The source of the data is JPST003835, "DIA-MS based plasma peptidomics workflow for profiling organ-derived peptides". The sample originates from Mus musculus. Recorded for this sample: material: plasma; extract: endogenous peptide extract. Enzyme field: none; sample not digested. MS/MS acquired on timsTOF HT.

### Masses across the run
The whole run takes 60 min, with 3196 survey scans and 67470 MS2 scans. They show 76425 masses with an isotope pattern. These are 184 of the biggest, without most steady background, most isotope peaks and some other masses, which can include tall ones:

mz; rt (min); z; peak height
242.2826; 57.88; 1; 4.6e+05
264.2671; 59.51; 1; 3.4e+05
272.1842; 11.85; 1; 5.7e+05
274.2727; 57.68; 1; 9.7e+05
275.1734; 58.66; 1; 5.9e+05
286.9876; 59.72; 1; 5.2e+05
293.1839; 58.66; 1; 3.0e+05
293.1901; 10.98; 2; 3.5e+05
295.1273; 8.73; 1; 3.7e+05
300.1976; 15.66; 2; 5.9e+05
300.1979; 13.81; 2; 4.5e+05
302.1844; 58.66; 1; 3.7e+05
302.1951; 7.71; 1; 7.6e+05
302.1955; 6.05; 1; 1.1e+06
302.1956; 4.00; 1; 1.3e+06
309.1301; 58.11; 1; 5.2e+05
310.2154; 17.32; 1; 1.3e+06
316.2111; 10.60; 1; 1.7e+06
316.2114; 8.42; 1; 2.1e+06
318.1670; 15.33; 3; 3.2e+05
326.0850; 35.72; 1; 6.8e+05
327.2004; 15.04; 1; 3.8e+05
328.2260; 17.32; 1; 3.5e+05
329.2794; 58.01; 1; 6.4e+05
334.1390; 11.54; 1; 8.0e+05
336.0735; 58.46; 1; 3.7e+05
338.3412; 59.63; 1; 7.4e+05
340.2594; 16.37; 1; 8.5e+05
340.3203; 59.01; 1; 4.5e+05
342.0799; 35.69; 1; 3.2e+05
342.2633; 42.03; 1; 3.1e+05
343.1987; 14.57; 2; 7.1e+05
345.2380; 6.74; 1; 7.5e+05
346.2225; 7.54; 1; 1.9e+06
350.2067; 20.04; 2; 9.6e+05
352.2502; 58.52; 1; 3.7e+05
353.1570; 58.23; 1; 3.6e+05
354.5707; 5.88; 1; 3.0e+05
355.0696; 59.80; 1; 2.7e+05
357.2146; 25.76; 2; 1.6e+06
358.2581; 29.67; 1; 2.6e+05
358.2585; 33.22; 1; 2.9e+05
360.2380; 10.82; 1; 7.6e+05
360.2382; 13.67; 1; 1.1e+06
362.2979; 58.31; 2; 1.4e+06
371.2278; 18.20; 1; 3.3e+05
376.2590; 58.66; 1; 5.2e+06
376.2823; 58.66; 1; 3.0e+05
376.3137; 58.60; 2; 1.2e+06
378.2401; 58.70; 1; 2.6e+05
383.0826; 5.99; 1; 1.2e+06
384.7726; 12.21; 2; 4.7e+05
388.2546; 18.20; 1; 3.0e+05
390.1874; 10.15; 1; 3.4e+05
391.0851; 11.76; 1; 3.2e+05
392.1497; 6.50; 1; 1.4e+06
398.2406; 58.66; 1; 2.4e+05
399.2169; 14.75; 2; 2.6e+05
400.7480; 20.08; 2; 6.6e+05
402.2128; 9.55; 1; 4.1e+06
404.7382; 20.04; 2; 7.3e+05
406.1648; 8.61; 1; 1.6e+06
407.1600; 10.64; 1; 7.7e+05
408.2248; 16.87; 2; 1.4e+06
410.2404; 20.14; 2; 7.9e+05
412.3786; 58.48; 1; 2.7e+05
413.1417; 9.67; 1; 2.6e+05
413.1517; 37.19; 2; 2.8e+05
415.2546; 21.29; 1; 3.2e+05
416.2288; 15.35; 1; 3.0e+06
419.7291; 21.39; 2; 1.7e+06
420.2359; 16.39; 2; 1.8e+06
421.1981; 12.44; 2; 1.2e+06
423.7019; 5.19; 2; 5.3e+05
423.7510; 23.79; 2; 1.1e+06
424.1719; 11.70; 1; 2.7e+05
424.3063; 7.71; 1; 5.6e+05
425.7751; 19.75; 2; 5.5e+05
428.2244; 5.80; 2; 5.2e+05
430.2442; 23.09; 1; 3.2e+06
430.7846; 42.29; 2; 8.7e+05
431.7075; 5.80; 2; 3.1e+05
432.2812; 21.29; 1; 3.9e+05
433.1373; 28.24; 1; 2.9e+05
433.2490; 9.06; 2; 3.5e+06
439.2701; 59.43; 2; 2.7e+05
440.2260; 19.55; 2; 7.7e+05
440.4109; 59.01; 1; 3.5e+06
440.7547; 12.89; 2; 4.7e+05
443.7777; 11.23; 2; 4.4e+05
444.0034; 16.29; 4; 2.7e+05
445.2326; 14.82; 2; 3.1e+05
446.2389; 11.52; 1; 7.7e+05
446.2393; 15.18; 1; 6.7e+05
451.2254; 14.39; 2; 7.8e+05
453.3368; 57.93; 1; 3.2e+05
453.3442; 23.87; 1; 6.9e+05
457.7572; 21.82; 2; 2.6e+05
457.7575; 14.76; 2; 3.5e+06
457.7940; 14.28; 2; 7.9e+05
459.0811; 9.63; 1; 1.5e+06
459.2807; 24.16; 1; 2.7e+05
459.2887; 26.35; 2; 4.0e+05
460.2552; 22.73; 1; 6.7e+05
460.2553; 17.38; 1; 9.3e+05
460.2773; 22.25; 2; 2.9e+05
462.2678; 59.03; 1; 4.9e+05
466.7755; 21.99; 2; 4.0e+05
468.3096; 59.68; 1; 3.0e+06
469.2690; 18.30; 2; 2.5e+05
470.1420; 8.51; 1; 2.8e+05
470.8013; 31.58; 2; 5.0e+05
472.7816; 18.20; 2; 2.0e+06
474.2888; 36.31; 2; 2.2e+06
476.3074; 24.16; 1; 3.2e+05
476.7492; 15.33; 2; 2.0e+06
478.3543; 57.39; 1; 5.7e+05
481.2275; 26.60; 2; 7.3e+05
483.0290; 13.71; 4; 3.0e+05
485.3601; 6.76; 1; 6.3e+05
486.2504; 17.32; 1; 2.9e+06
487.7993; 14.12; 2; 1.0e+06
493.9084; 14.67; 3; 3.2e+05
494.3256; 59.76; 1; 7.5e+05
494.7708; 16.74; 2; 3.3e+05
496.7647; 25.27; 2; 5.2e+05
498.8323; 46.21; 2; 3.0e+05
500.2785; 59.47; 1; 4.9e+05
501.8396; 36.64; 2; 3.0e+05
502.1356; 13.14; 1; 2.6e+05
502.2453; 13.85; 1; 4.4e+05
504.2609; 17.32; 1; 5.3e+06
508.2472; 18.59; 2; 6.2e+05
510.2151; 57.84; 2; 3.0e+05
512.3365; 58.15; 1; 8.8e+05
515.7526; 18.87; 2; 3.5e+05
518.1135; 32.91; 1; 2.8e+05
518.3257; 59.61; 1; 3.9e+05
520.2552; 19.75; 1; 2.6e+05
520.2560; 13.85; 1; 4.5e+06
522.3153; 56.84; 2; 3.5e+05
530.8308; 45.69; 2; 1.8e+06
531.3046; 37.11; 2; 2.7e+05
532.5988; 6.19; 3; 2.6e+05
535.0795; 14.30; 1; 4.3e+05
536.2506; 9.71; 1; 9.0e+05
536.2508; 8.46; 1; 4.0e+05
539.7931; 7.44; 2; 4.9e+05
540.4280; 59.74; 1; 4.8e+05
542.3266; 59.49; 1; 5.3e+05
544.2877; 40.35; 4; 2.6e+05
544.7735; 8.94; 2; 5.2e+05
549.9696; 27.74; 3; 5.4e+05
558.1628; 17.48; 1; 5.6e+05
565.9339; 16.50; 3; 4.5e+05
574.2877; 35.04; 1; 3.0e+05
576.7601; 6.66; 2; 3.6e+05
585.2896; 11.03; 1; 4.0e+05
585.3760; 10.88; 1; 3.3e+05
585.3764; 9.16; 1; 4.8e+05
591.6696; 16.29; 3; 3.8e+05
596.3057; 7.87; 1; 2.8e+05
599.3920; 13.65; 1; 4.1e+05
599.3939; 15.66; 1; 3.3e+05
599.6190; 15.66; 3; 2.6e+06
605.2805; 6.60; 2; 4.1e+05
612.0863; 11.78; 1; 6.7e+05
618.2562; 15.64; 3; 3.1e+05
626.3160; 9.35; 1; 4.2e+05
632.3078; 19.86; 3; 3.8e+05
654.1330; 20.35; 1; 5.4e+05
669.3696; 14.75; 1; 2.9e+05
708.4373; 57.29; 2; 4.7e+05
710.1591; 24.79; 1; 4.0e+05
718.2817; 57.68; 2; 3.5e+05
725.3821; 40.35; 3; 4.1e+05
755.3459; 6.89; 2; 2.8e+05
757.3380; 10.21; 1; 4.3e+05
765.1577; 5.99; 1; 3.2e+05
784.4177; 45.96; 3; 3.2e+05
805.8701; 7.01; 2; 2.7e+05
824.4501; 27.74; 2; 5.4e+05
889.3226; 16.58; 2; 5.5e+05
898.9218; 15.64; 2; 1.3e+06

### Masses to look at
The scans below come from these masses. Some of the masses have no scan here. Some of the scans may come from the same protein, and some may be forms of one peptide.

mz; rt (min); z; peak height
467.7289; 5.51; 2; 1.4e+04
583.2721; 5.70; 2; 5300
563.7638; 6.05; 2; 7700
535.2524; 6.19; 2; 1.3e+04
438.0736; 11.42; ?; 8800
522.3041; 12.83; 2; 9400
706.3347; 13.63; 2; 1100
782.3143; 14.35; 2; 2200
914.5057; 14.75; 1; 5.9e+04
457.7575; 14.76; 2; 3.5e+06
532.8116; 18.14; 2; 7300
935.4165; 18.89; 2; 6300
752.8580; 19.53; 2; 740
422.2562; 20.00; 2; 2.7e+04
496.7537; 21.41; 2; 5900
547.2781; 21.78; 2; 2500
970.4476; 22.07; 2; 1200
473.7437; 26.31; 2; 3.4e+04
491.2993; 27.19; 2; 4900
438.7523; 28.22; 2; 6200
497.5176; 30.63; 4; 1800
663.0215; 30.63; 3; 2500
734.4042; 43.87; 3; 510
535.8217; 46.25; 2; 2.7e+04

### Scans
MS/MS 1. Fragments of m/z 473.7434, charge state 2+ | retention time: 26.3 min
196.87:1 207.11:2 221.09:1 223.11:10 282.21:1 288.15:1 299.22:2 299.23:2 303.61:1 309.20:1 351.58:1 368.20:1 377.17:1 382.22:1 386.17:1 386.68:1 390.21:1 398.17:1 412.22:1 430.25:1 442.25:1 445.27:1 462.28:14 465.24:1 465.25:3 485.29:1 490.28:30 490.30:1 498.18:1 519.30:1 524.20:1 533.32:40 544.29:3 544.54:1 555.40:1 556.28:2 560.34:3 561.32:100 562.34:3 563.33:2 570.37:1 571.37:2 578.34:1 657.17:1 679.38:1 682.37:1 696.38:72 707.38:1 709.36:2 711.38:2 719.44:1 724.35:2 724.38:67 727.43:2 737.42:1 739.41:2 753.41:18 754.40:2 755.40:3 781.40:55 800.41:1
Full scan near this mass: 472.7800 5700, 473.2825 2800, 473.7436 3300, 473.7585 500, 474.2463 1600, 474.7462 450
Fragment assignments: 223.11 -> y2, 386.17 -> y3, 490.28 -> b4, 561.32 -> b5, 724.38 -> b6, 781.40 -> b7, 309.20 -> b3-H2O, 544.29 -> b5-NH3, 299.22 -> a3, 462.28 -> a4, 533.32 -> a5, 696.38 -> a6, 753.41 -> a7, 398.17 -> int YAY
Top hit: RGIYAYGF
ID confidence: very likely

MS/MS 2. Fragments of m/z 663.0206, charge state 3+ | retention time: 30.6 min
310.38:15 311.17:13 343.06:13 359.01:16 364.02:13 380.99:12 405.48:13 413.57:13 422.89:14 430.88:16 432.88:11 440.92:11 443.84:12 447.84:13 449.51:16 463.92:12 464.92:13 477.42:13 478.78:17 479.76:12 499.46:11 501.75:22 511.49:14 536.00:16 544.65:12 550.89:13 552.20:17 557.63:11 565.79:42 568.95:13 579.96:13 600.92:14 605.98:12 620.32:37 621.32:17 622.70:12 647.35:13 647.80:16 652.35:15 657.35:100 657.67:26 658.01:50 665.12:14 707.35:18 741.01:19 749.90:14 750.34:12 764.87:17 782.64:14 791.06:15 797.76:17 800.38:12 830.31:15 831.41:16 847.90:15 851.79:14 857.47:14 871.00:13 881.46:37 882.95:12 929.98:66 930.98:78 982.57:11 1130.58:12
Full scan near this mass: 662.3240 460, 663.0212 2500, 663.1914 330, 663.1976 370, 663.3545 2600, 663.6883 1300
Fragment assignments: 857.47 -> y7, 479.76 -> y8++, 881.46 -> y15++, 929.98 -> y16++, 620.32 -> y16+++, 1130.58 -> b10, 565.79 -> b10++, 657.35 -> precursor-NH3+++
Top hit: KPVSQMRMATPLLMRPM
ID confidence: very likely

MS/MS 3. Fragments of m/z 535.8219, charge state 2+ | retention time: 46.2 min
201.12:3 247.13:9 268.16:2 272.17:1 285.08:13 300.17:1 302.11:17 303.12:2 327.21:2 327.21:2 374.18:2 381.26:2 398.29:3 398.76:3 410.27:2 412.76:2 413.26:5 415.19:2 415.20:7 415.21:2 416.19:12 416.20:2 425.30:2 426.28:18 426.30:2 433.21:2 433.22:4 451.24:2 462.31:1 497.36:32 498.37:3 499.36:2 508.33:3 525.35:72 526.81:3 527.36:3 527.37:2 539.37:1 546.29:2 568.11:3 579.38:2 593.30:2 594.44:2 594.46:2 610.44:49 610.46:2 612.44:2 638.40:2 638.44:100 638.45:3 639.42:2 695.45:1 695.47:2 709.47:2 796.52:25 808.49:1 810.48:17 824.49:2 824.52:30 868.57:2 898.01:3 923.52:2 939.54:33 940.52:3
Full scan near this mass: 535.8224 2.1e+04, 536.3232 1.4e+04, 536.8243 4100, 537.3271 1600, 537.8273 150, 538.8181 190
Fragment assignments: 247.13 -> y2, 433.21 -> y3, 546.29 -> y4, 327.21 -> b3, 426.28 -> b4, 525.35 -> b5, 638.44 -> b6, 824.52 -> b7, 412.76 -> b7++, 939.54 -> b8, 415.20 -> y3-H2O, 508.33 -> b5-NH3, 398.29 -> a4, 497.36 -> a5, 610.44 -> a6, 796.52 -> a7, 526.81 -> precursor-H2O++, 302.11 -> int WD
Top hit: RGLVVIWDL
ID confidence: near certain

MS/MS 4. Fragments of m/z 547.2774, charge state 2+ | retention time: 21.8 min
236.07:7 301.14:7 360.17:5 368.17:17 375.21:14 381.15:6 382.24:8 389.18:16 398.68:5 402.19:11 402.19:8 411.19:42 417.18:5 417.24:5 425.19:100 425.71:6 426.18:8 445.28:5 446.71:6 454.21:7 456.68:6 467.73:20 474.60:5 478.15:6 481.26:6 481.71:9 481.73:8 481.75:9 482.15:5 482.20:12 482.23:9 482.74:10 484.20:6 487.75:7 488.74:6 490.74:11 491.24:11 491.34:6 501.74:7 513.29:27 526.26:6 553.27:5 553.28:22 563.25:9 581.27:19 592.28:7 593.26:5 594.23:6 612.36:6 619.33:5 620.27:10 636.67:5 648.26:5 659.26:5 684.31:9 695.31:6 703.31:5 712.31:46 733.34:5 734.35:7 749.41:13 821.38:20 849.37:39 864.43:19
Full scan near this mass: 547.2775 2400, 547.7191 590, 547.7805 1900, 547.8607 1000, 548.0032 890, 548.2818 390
Fragment assignments: 382.24 -> y3, 513.29 -> y4, 612.36 -> y5, 749.41 -> y6, 375.21 -> y6++, 864.43 -> y7, 482.20 -> b4, 581.27 -> b5, 712.31 -> b6, 849.37 -> b7, 425.19 -> b7++, 481.73 -> b8++, 487.75 -> y8-H2O++, 563.25 -> b5-H2O, 454.21 -> a4, 553.28 -> a5, 821.38 -> a7, 368.17 -> int HVM, 381.15 -> int QDH, 481.26 -> int VMHL
Top hit: TQDHVMHLL
ID confidence: near certain

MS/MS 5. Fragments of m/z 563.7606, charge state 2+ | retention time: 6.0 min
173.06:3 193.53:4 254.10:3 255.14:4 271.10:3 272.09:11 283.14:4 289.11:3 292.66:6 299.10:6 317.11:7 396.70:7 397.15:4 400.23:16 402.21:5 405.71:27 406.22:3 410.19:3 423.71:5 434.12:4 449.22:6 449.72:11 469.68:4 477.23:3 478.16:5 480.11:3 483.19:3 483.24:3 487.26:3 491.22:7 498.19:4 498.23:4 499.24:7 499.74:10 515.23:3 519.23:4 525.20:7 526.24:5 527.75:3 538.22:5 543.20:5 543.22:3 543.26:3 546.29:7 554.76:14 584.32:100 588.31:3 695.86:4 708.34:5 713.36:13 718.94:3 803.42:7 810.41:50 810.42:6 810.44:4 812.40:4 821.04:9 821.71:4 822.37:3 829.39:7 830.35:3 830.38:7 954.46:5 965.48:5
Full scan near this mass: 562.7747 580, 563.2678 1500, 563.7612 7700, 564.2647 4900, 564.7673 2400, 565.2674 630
Fragment assignments: 400.23 -> y3, 487.26 -> y4, 584.32 -> y5, 292.66 -> y5++, 713.36 -> y6, 810.41 -> y7, 405.71 -> y7++, 954.46 -> y9, 173.06 -> b2, 317.11 -> b4, 543.20 -> b6, 396.70 -> y7-H2O++, 526.24 -> y10-H2O++, 299.10 -> b4-H2O, 525.20 -> b6-H2O, 554.76 -> precursor-H2O++
Top hit: GDGSPEPSPRE-[Amidated]
ID confidence: near certain

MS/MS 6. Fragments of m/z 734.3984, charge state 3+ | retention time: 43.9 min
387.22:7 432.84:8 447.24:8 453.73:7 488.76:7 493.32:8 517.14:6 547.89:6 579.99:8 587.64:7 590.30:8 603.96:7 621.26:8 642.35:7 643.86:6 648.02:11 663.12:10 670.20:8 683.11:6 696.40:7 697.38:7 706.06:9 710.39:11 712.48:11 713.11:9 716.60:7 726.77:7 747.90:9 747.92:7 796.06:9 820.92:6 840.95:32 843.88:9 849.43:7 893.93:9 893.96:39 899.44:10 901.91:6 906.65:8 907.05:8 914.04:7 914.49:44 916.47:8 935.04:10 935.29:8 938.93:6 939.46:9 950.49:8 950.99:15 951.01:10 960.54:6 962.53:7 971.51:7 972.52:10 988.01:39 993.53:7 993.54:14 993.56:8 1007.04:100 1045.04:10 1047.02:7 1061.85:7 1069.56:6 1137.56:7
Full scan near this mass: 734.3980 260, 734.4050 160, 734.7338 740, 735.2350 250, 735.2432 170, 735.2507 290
Fragment assignments: 972.52 -> y10, 1069.56 -> y11, 697.38 -> y14++, 747.90 -> y15++, 840.95 -> y16++, 914.49 -> y17++, 988.01 -> y18++, 643.86 -> b11++, 971.51 -> b17++, 1007.04 -> b18++, 962.53 -> b17-H2O++
Top hit: LLFFWTRPAPGRLPSDSALG
ID confidence: near certain

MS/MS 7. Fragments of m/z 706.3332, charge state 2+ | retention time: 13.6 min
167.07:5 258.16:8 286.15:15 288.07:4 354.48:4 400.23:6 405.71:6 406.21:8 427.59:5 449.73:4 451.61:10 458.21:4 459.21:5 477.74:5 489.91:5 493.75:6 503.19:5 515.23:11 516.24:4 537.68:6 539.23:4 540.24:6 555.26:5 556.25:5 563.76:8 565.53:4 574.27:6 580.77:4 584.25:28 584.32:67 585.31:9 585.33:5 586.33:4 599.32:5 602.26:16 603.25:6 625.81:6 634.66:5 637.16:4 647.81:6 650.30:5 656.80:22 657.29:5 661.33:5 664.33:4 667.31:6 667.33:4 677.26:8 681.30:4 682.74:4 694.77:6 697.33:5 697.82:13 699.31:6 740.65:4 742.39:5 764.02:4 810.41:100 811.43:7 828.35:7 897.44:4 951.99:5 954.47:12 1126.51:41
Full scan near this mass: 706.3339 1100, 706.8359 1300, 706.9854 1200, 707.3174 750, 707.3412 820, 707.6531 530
Against scan 5, this peptide measures about 285.15 Da heavier. The peaks in common include that scan's y3, y5, y7, y7++ and y9. Moved by the same mass: scan 5's b2 to 458.21 (b4 here), b4 to 602.26 (b6 here), b6 to 828.35 (b8 here).
Fragment assignments: 400.23 -> y3, 584.32 -> y5, 810.41 -> y7, 405.71 -> y7++, 897.44 -> y8, 954.47 -> y9, 477.74 -> y9++, 1126.51 -> y11, 563.76 -> y11++, 656.80 -> y12++, 286.15 -> b2, 458.21 -> b4, 515.23 -> b5, 602.26 -> b6, 699.31 -> b7, 828.35 -> b8, 555.26 -> y11-NH3++, 584.25 -> b6-H2O, 681.30 -> b7-H2O, 258.16 -> a2, 697.33 -> precursor-H2O++, 697.82 -> precursor-NH3++
Top hit: VWGDGSPEPSPRE-[Amidated]
ID confidence: near certain

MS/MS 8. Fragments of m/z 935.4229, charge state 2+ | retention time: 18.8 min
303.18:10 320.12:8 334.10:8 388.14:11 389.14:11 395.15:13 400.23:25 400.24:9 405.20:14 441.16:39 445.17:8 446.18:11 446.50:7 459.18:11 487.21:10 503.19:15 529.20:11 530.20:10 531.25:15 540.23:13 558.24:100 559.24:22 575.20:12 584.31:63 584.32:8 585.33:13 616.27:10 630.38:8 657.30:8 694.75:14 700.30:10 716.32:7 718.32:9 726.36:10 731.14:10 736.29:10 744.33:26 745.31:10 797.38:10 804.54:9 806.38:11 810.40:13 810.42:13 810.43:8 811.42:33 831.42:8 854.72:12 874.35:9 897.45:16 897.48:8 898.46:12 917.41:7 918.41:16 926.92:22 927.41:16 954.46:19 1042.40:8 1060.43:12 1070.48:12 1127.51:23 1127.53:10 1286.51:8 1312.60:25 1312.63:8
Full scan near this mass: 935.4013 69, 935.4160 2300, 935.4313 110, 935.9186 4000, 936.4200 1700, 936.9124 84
Against scan 7, this peptide measures about 458.18 Da heavier. Shared peaks include scan 7's y3, y5, y7, y8 and y9. Shifted by that mass: that scan's b2 to 744.33 (b6 here), b6 to 1060.43 (b10 here), b8 to 1286.51 (b12 here).
Fragment assignments: 303.18 -> y2, 400.23 -> y3, 584.31 -> y5, 810.40 -> y7, 897.45 -> y8, 954.46 -> y9, 1312.60 -> y12, 806.38 -> y15++, 388.14 -> b3, 558.24 -> b5, 744.33 -> b6, 1060.43 -> b10, 1286.51 -> b12, 797.38 -> y15-H2O++, 441.16 -> b4-H2O, 540.23 -> b5-H2O, 1042.40 -> b10-H2O
Top hit: EEEAVWGDGSPEPSPRE-[Amidated]
ID confidence: near certain

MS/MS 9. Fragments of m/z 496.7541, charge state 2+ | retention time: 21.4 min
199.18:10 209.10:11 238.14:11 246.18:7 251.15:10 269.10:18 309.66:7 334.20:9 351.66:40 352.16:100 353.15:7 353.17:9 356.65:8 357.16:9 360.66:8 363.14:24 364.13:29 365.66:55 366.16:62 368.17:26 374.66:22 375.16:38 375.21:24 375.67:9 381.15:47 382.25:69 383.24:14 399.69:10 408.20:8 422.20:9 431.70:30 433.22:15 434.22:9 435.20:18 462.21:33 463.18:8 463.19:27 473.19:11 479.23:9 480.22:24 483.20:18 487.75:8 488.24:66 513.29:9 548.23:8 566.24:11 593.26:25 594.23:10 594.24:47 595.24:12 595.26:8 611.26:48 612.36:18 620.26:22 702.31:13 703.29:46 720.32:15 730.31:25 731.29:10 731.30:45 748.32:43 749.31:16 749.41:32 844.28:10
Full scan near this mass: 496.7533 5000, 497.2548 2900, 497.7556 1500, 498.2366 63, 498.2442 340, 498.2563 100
Against scan 4, the neutral mass is about 101.05 Da lighter. The peaks in common include scan 4's y3, y4, y5, y6 and y6++. Shifted by that mass, divided by the ion's charge: that scan's b4 to 381.15 (b3 here), b5 to 480.22 (b4 here), b6 to 611.26 (b5 here), b7 to 748.32 (b6 here), b7++ to 374.66 (b6++ here).
Fragment assignments: 382.25 -> y3, 513.29 -> y4, 612.36 -> y5, 749.41 -> y6, 375.21 -> y6++, 381.15 -> b3, 480.22 -> b4, 611.26 -> b5, 748.32 -> b6, 374.66 -> b6++, 363.14 -> b3-H2O, 364.13 -> b3-NH3, 462.21 -> b4-H2O, 463.19 -> b4-NH3, 593.26 -> b5-H2O, 594.23 -> b5-NH3, 730.31 -> b6-H2O, 731.30 -> b6-NH3, 365.66 -> b6-H2O++, 366.16 -> b6-NH3++, 422.20 -> b7-H2O++, 353.15 -> a3, 720.32 -> a6, 487.75 -> precursor-H2O++, 488.24 -> precursor-NH3++, 368.17 -> int HVM, 483.20 -> int DHVM
Top hit: QDHVMHLL
ID confidence: near certain

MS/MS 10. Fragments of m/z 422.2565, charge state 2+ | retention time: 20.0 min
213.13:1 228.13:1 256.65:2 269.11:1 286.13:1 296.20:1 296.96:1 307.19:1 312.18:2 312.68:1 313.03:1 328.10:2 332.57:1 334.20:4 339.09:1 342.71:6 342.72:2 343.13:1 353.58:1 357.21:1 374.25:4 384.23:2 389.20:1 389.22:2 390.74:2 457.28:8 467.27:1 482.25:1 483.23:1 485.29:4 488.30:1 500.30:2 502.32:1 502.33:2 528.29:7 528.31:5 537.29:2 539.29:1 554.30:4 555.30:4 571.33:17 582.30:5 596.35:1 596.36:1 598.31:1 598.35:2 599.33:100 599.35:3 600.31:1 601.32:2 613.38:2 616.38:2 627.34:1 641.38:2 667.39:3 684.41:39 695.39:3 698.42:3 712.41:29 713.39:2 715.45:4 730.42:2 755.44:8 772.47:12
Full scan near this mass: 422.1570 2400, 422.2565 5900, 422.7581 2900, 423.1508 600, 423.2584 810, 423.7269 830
Fragment assignments: 616.38 -> y5, 715.45 -> y6, 772.47 -> y7, 228.13 -> b3, 384.23 -> b4, 485.29 -> b5, 599.33 -> b6, 712.41 -> b7, 599.35 -> y5-NH3, 698.42 -> y6-NH3, 755.44 -> y7-NH3, 467.27 -> b5-H2O, 582.30 -> b6-NH3, 695.39 -> b7-NH3, 457.28 -> a5, 571.33 -> a6, 684.41 -> a7
Top hit: AGVRTNLL
ID confidence: near certain

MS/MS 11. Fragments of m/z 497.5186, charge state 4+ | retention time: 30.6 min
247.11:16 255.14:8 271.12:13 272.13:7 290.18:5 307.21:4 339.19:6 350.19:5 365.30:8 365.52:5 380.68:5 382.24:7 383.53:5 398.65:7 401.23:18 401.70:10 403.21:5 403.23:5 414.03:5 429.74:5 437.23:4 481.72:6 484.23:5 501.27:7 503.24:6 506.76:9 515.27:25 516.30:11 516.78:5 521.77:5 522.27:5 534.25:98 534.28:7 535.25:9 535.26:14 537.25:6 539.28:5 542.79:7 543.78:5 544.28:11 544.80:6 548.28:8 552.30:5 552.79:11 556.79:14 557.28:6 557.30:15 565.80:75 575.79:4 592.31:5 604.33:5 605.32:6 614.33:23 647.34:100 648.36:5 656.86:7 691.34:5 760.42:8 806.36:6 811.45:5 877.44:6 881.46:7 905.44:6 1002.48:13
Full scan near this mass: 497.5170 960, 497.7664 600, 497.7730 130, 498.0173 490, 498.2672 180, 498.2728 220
Fragment assignments: 247.11 -> y2, 403.21 -> y3, 534.25 -> y4, 647.34 -> y5, 760.42 -> y6, 881.46 -> y15++, 515.27 -> b9++, 565.80 -> b10++, 614.33 -> b11++, 307.21 -> b3-H2O, 506.76 -> b9-NH3++, 556.79 -> b10-H2O++, 557.28 -> b10-NH3++, 605.32 -> b11-H2O++, 401.23 -> int LMR, 503.24 -> int SQMR
Top hit: KPVSQMRMATPLLMRPM
ID confidence: near certain

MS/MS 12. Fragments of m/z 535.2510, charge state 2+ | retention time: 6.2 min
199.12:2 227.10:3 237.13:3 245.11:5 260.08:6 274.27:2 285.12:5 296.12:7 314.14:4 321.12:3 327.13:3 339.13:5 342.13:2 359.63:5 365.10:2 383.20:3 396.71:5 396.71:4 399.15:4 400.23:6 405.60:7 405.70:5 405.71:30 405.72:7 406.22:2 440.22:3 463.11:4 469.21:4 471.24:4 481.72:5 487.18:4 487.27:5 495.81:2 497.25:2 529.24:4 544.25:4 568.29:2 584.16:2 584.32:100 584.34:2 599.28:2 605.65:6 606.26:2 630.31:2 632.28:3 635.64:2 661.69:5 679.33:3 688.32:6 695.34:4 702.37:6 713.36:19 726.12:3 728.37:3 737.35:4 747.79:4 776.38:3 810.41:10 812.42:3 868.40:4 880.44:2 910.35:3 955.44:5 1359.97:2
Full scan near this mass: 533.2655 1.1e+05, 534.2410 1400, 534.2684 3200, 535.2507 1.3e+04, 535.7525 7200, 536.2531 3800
Compared with scan 5, the neutral mass is about 57.02 Da lighter. Shared peaks include that scan's y3, y4, y5, y6, y7 and y7++. Moved by the same mass: that scan's b4 to 260.08 (b3 here).
Fragment assignments: 400.23 -> y3, 487.27 -> y4, 584.32 -> y5, 713.36 -> y6, 810.41 -> y7, 405.71 -> y7++, 260.08 -> b3, 383.20 -> y3-NH3, 695.34 -> y6-H2O, 396.71 -> y7-H2O++, 440.22 -> y8-H2O++, 339.13 -> b4-H2O, 296.12 -> int SPE-H2O, 314.14 -> int SPE
Top hit: DGSPEPSPRE-[Amidated]
ID confidence: near certain

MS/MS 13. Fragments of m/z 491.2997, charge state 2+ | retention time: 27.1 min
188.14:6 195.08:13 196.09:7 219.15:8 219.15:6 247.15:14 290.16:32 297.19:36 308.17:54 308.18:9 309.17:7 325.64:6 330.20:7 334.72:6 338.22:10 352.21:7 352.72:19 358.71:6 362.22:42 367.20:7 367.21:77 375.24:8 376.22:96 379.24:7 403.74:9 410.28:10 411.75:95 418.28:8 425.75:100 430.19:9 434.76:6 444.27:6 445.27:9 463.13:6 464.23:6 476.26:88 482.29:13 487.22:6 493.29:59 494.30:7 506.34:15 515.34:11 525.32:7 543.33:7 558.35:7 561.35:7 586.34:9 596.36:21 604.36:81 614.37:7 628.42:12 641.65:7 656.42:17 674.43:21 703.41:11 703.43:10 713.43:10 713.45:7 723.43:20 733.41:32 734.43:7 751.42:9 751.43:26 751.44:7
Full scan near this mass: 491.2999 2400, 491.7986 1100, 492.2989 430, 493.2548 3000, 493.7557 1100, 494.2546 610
Fragment assignments: 506.34 -> y4, 674.43 -> y6, 195.08 -> b2, 308.17 -> b3, 476.26 -> b5, 604.36 -> b6, 751.43 -> b7, 376.22 -> b7++, 425.75 -> b8++, 290.16 -> b3-H2O, 586.34 -> b6-H2O, 733.41 -> b7-H2O, 367.21 -> b7-H2O++, 723.43 -> a7, 482.29 -> precursor-H2O++, 219.15 -> int FV-CO, 247.15 -> int FV, 297.19 -> int PAK, 375.24 -> int KFV, 410.28 -> int LPAK
Top hit: HGLPAKFVI
ID confidence: near certain

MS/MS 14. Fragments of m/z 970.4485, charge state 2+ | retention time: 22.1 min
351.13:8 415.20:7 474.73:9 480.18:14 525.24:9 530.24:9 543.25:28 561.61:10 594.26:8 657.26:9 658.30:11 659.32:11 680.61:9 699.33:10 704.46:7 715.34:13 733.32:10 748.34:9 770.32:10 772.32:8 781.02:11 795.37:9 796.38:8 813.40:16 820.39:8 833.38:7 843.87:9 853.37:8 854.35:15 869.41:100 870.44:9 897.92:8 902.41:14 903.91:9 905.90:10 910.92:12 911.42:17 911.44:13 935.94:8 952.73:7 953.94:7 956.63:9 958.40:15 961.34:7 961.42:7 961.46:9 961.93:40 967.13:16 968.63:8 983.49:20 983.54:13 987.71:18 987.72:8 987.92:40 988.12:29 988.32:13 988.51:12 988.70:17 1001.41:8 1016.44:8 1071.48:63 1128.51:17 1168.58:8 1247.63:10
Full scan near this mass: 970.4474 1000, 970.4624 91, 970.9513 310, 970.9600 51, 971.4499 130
Fragment assignments: 715.34 -> y7, 869.41 -> y9, 1168.58 -> y11, 415.20 -> b4, 543.25 -> b5, 772.32 -> b7, 958.40 -> b8, 1071.48 -> b9, 1128.51 -> b10, 910.92 -> b17++, 795.37 -> y8-NH3, 525.24 -> b5-H2O, 902.41 -> b17-NH3++, 961.46 -> precursor-H2O++, 961.93 -> precursor-NH3++, 911.42 -> b17++ 13C
Top hit: NGKDQNDWIGPPNNNGVT
ID confidence: very likely

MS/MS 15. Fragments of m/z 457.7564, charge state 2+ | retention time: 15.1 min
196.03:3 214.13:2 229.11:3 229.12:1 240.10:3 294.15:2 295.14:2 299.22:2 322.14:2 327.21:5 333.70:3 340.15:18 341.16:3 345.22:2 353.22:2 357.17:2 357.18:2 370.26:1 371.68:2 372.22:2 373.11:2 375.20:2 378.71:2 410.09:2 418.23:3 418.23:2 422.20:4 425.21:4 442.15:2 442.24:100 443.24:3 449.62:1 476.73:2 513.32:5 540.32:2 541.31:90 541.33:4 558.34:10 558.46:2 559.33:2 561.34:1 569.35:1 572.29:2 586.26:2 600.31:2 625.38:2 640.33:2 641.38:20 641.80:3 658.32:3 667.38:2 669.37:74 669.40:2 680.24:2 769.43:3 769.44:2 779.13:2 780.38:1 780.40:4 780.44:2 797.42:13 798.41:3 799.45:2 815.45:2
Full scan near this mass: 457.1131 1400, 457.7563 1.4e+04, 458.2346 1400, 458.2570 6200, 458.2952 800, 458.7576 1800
Fragment assignments: 214.13 -> b2, 327.21 -> b3, 442.24 -> b4, 541.31 -> b5, 669.37 -> b6, 797.42 -> b7, 229.12 -> y2-NH3, 425.21 -> b4-NH3, 780.40 -> b7-NH3, 299.22 -> a3, 769.43 -> a7
Top hit: RGIDVQQV
ID confidence: very likely

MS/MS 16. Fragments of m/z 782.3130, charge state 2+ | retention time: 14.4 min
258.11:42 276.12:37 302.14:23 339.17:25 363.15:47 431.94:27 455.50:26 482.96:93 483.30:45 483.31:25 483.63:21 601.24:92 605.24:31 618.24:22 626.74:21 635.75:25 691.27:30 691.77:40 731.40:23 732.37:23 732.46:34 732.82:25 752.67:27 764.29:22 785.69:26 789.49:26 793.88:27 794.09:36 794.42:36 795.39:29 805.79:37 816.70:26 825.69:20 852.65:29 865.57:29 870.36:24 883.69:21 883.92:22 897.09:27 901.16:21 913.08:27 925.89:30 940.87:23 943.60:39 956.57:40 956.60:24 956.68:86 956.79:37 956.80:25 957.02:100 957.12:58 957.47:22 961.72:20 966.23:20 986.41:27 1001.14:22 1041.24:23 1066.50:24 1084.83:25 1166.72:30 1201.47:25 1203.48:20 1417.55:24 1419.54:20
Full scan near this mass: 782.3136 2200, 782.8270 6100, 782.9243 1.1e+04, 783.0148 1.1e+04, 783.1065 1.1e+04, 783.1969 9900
Fragment assignments: 363.15 -> y3, 870.36 -> b7, 1201.47 -> b10, 601.24 -> b10++, 1417.55 -> b12, 258.11 -> y2-H2O, 635.75 -> b11-H2O++
Top hit: [Gln->pyro-Glu]-QEEARSWDDTSEQ
ID confidence: very likely

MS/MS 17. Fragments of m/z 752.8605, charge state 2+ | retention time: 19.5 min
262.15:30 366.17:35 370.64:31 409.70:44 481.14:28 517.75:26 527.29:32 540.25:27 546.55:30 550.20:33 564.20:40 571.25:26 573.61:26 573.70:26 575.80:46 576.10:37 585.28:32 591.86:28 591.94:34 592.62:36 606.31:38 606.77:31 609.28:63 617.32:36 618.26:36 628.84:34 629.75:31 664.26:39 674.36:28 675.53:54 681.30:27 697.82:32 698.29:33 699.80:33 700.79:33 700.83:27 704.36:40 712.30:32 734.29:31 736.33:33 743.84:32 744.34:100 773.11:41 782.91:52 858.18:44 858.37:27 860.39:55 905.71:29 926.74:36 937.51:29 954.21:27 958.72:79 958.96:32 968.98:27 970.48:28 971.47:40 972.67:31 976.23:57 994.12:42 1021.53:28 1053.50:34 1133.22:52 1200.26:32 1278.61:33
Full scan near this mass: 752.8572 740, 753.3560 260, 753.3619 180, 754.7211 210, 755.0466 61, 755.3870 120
Fragment assignments: 366.17 -> y4, 540.25 -> y6, 744.34 -> y8, 858.37 -> y10, 971.47 -> y11, 704.36 -> b8, 409.70 -> b10++, 700.83 -> b16++, 517.75 -> b12-H2O++, 743.84 -> precursor-H2O++
Top hit: SSSKGSLGGGFSSGGFS-[Amidated]
ID confidence: near certain

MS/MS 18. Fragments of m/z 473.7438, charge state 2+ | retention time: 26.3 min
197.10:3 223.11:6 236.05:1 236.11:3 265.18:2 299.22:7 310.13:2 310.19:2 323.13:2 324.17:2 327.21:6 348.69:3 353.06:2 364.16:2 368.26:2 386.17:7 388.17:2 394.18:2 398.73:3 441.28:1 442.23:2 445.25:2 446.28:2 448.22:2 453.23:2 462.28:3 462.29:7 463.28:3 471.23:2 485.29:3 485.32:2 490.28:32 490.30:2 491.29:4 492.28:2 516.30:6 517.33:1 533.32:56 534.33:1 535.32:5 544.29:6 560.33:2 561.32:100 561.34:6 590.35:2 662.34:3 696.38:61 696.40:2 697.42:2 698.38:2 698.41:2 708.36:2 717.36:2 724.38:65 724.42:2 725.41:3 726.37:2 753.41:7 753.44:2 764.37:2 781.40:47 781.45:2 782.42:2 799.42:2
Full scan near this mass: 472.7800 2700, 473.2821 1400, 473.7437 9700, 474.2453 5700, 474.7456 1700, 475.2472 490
Same precursor as scan 1 and at about the same time. Shared peaks include that scan's b4, b5, b6, b7, y2 and y3.
Fragment assignments: 223.11 -> y2, 386.17 -> y3, 327.21 -> b3, 490.28 -> b4, 561.32 -> b5, 724.38 -> b6, 781.40 -> b7, 197.10 -> b2-NH3, 310.19 -> b3-NH3, 544.29 -> b5-NH3, 764.37 -> b7-NH3, 533.32 -> a5, 696.38 -> a6, 753.41 -> a7
Top hit: RGIYAYGF
ID confidence: near certain

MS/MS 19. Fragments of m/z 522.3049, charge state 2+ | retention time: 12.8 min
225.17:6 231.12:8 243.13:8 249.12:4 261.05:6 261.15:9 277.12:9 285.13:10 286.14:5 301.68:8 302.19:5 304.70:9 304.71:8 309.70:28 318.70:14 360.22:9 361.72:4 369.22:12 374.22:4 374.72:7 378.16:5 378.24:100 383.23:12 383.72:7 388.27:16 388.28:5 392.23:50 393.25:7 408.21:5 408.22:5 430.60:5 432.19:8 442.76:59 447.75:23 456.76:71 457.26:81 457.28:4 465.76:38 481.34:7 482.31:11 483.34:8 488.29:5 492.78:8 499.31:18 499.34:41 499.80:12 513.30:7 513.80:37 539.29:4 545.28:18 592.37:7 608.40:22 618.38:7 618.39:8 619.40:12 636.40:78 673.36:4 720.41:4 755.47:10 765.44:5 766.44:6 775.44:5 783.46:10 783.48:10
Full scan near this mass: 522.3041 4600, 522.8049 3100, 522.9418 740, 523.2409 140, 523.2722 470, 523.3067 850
Fragment assignments: 261.15 -> y2, 408.22 -> y3, 545.28 -> y4, 673.36 -> y5, 499.34 -> b4, 636.40 -> b5, 318.70 -> b5++, 783.46 -> b6, 392.23 -> b6++, 456.76 -> b7++, 243.13 -> y2-H2O, 482.31 -> b4-NH3, 618.38 -> b5-H2O, 309.70 -> b5-H2O++, 765.44 -> b6-H2O, 766.44 -> b6-NH3, 383.23 -> b6-H2O++, 383.72 -> b6-NH3++, 447.75 -> b7-H2O++, 608.40 -> a5, 755.47 -> a6, 513.30 -> precursor-H2O++, 513.80 -> precursor-NH3++, 277.12 -> int FE, 285.13 -> int HF, 457.26 -> b7++ 13C
Top hit: RITKHFEL
ID confidence: toss-up
Runners-up: RKTLHFEI - long shot
Another sequence also explains some of the peaks.

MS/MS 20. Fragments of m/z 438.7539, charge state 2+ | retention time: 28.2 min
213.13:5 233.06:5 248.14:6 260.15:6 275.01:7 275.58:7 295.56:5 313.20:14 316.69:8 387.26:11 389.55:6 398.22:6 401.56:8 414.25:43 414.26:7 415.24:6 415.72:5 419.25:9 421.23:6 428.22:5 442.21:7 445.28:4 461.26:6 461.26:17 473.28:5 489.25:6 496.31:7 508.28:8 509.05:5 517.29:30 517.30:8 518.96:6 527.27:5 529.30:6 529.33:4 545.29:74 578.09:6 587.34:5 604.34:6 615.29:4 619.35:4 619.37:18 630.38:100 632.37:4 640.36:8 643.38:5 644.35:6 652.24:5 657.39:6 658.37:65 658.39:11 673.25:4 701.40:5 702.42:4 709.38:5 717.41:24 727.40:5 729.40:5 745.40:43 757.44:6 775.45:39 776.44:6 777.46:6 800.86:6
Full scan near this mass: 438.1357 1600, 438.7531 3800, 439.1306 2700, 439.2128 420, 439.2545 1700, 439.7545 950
Fragment assignments: 619.37 -> y5, 775.45 -> y7, 414.25 -> b4, 545.29 -> b5, 658.37 -> b6, 745.40 -> b7, 701.40 -> y6-NH3, 757.44 -> y7-H2O, 640.36 -> b6-H2O, 727.40 -> b7-H2O, 517.29 -> a5, 630.38 -> a6, 717.41 -> a7, 313.20 -> int GVR
Top hit: TGVRMISL
ID confidence: near certain

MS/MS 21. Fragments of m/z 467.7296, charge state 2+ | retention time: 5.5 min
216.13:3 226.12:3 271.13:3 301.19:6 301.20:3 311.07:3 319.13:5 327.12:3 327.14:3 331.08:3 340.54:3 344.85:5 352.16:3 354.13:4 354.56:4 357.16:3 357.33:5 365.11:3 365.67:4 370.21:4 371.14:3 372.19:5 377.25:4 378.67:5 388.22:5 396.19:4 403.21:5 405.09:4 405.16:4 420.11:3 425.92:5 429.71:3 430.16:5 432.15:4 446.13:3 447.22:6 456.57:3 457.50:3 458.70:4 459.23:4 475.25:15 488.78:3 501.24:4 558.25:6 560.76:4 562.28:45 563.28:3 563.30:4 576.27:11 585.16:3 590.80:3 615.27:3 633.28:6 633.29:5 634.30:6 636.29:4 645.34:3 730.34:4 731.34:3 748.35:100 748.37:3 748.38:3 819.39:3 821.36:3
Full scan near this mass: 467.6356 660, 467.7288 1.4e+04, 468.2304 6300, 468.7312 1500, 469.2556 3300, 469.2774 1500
Fragment assignments: 301.19 -> y3, 388.22 -> y4, 475.25 -> y5, 562.28 -> y6, 748.35 -> y8, 819.39 -> b9, 730.34 -> y8-H2O, 365.67 -> y8-H2O++, 226.12 -> b3-H2O, 216.13 -> a3
Top hit: SVGESSSKGP
ID confidence: near certain

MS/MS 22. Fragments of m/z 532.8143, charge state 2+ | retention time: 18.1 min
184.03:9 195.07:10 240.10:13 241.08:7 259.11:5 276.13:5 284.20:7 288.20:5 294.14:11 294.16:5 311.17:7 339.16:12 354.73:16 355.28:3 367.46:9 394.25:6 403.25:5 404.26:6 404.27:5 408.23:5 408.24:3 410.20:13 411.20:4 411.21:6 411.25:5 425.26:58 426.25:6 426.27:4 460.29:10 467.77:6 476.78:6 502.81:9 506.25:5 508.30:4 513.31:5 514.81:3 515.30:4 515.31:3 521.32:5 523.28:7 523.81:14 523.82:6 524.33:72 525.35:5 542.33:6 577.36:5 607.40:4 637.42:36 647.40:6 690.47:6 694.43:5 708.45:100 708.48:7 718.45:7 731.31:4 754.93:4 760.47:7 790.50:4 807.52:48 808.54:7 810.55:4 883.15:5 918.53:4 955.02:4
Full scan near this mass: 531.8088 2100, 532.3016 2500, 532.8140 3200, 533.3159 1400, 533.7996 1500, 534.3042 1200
Fragment assignments: 288.20 -> y2, 425.26 -> y3, 524.33 -> y4, 637.42 -> y5, 708.45 -> y6, 354.73 -> y6++, 807.52 -> y7, 404.26 -> y7++, 408.24 -> y3-NH3, 790.50 -> y7-NH3, 240.10 -> b2-H2O, 241.08 -> b2-NH3, 339.16 -> b3-H2O, 410.20 -> b4-H2O, 523.28 -> b5-H2O, 523.81 -> precursor-H2O++, 284.20 -> int VAL
Top hit: EQVALVHRL
ID confidence: near certain

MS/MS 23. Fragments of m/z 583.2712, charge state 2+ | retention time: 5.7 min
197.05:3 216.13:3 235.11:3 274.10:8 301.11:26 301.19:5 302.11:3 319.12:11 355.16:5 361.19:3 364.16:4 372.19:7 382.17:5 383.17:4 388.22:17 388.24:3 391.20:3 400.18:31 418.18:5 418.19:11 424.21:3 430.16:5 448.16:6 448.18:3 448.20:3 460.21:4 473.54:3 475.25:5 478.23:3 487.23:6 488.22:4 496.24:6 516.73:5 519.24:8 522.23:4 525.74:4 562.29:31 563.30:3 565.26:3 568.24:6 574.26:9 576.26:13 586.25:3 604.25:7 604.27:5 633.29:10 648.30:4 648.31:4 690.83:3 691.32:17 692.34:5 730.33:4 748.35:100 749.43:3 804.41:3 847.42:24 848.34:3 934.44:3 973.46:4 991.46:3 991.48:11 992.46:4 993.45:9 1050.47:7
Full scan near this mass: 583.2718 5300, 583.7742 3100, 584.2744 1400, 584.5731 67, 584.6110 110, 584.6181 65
Relative to scan 21, the neutral mass is about 231.08 Da heavier. Shared peaks include scan 21's y3, y4, y5, y6 and y8. Moved by the same mass: that scan's b9 to 1050.47 (b12 here).
Fragment assignments: 301.19 -> y3, 388.22 -> y4, 475.25 -> y5, 562.29 -> y6, 691.32 -> y7, 748.35 -> y8, 847.42 -> y9, 424.21 -> y9++, 934.44 -> y10, 991.46 -> y11, 496.24 -> y11++, 319.12 -> b4, 418.19 -> b5, 604.25 -> b7, 993.45 -> b11, 1050.47 -> b12, 525.74 -> b12++, 730.33 -> y8-H2O, 973.46 -> y11-H2O, 487.23 -> y11-H2O++, 301.11 -> b4-H2O, 400.18 -> b5-H2O, 586.25 -> b7-H2O, 488.22 -> b11-H2O++, 516.73 -> b12-H2O++, 576.26 -> a7, 574.26 -> precursor-H2O++, 274.10 -> int GES
Top hit: SSGSVGESSSKGP
ID confidence: near certain

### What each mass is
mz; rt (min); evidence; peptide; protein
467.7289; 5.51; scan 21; SVGESSSKGP; KRT10 of Homo sapiens (or a close relative), a contaminant
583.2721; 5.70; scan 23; SSGSVGESSSKGP; KRT10 of Homo sapiens (or a close relative), a contaminant
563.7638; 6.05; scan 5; GDGSPEPSPRE-[Amidated]; Pomc
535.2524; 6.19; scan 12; DGSPEPSPRE-[Amidated]; Pomc
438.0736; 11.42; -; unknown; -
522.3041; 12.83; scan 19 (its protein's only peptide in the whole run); RITKHFEL (uncertain); Ak3, if the peptide is right (rests on one peptide)
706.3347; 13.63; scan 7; VWGDGSPEPSPRE-[Amidated]; Pomc
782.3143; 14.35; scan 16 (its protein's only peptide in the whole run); [Gln->pyro-Glu]-QEEARSWDDTSEQ; Itih5 (rests on one peptide)
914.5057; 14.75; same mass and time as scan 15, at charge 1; RGIDVQQV; Eif4a1 (or a close relative)
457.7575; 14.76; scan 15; RGIDVQQV; Eif4a1 (or a close relative)
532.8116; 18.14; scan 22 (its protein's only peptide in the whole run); EQVALVHRL; Bop1 (rests on one peptide)
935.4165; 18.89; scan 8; EEEAVWGDGSPEPSPRE-[Amidated]; Pomc
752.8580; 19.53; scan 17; SSSKGSLGGGFSSGGFS-[Amidated]; KRT10 of Homo sapiens (or a close relative), a contaminant
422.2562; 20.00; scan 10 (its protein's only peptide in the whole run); AGVRTNLL; Kifc3 (rests on one peptide)
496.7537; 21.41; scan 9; QDHVMHLL; Cd74
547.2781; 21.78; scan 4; TQDHVMHLL; Cd74
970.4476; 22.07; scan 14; NGKDQNDWIGPPNNNGVT; Amy2a5
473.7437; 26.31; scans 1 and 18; RGIYAYGF; Eif4a1 (or a close relative)
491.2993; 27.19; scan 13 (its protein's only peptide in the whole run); HGLPAKFVI; Macroh2a1 (rests on one peptide)
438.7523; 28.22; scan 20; TGVRMISL; Psmd3
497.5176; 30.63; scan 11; KPVSQMRMATPLLMRPM; Cd74
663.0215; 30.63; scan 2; KPVSQMRMATPLLMRPM; Cd74
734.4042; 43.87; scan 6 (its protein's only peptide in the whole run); LLFFWTRPAPGRLPSDSALG; Mgat1 (rests on one peptide)
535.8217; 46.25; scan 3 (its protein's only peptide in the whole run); RGLVVIWDL; Llgl2 (rests on one peptide)

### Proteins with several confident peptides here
- Scans 1, 15 and 18: 2 peptides of Eukaryotic initiation factor 4A-I (Eif4a1, P60843). These scans cover residues 45-52 and 334-341 of its 406 residues. Each could also come from a close relative.
- Scans 2, 4, 9 and 11: 3 peptides of H-2 class II histocompatibility antigen gamma chain (Cd74, P04441). These scans cover residues 85-101 and 121-129 of its 279 residues.
- Scans 5, 7, 8 and 12: 4 peptides of Pro-opiomelanocortin (Pomc, P01193). These scans cover residues 104-120 of its 235 residues.
- Scans 17, 21 and 23: 3 peptides of Keratin, type I cytoskeletal 10 (KRT10, P13645, Homo sapiens), a common contaminant. These scans cover residues 37-53 and 570-582 of its 584 residues.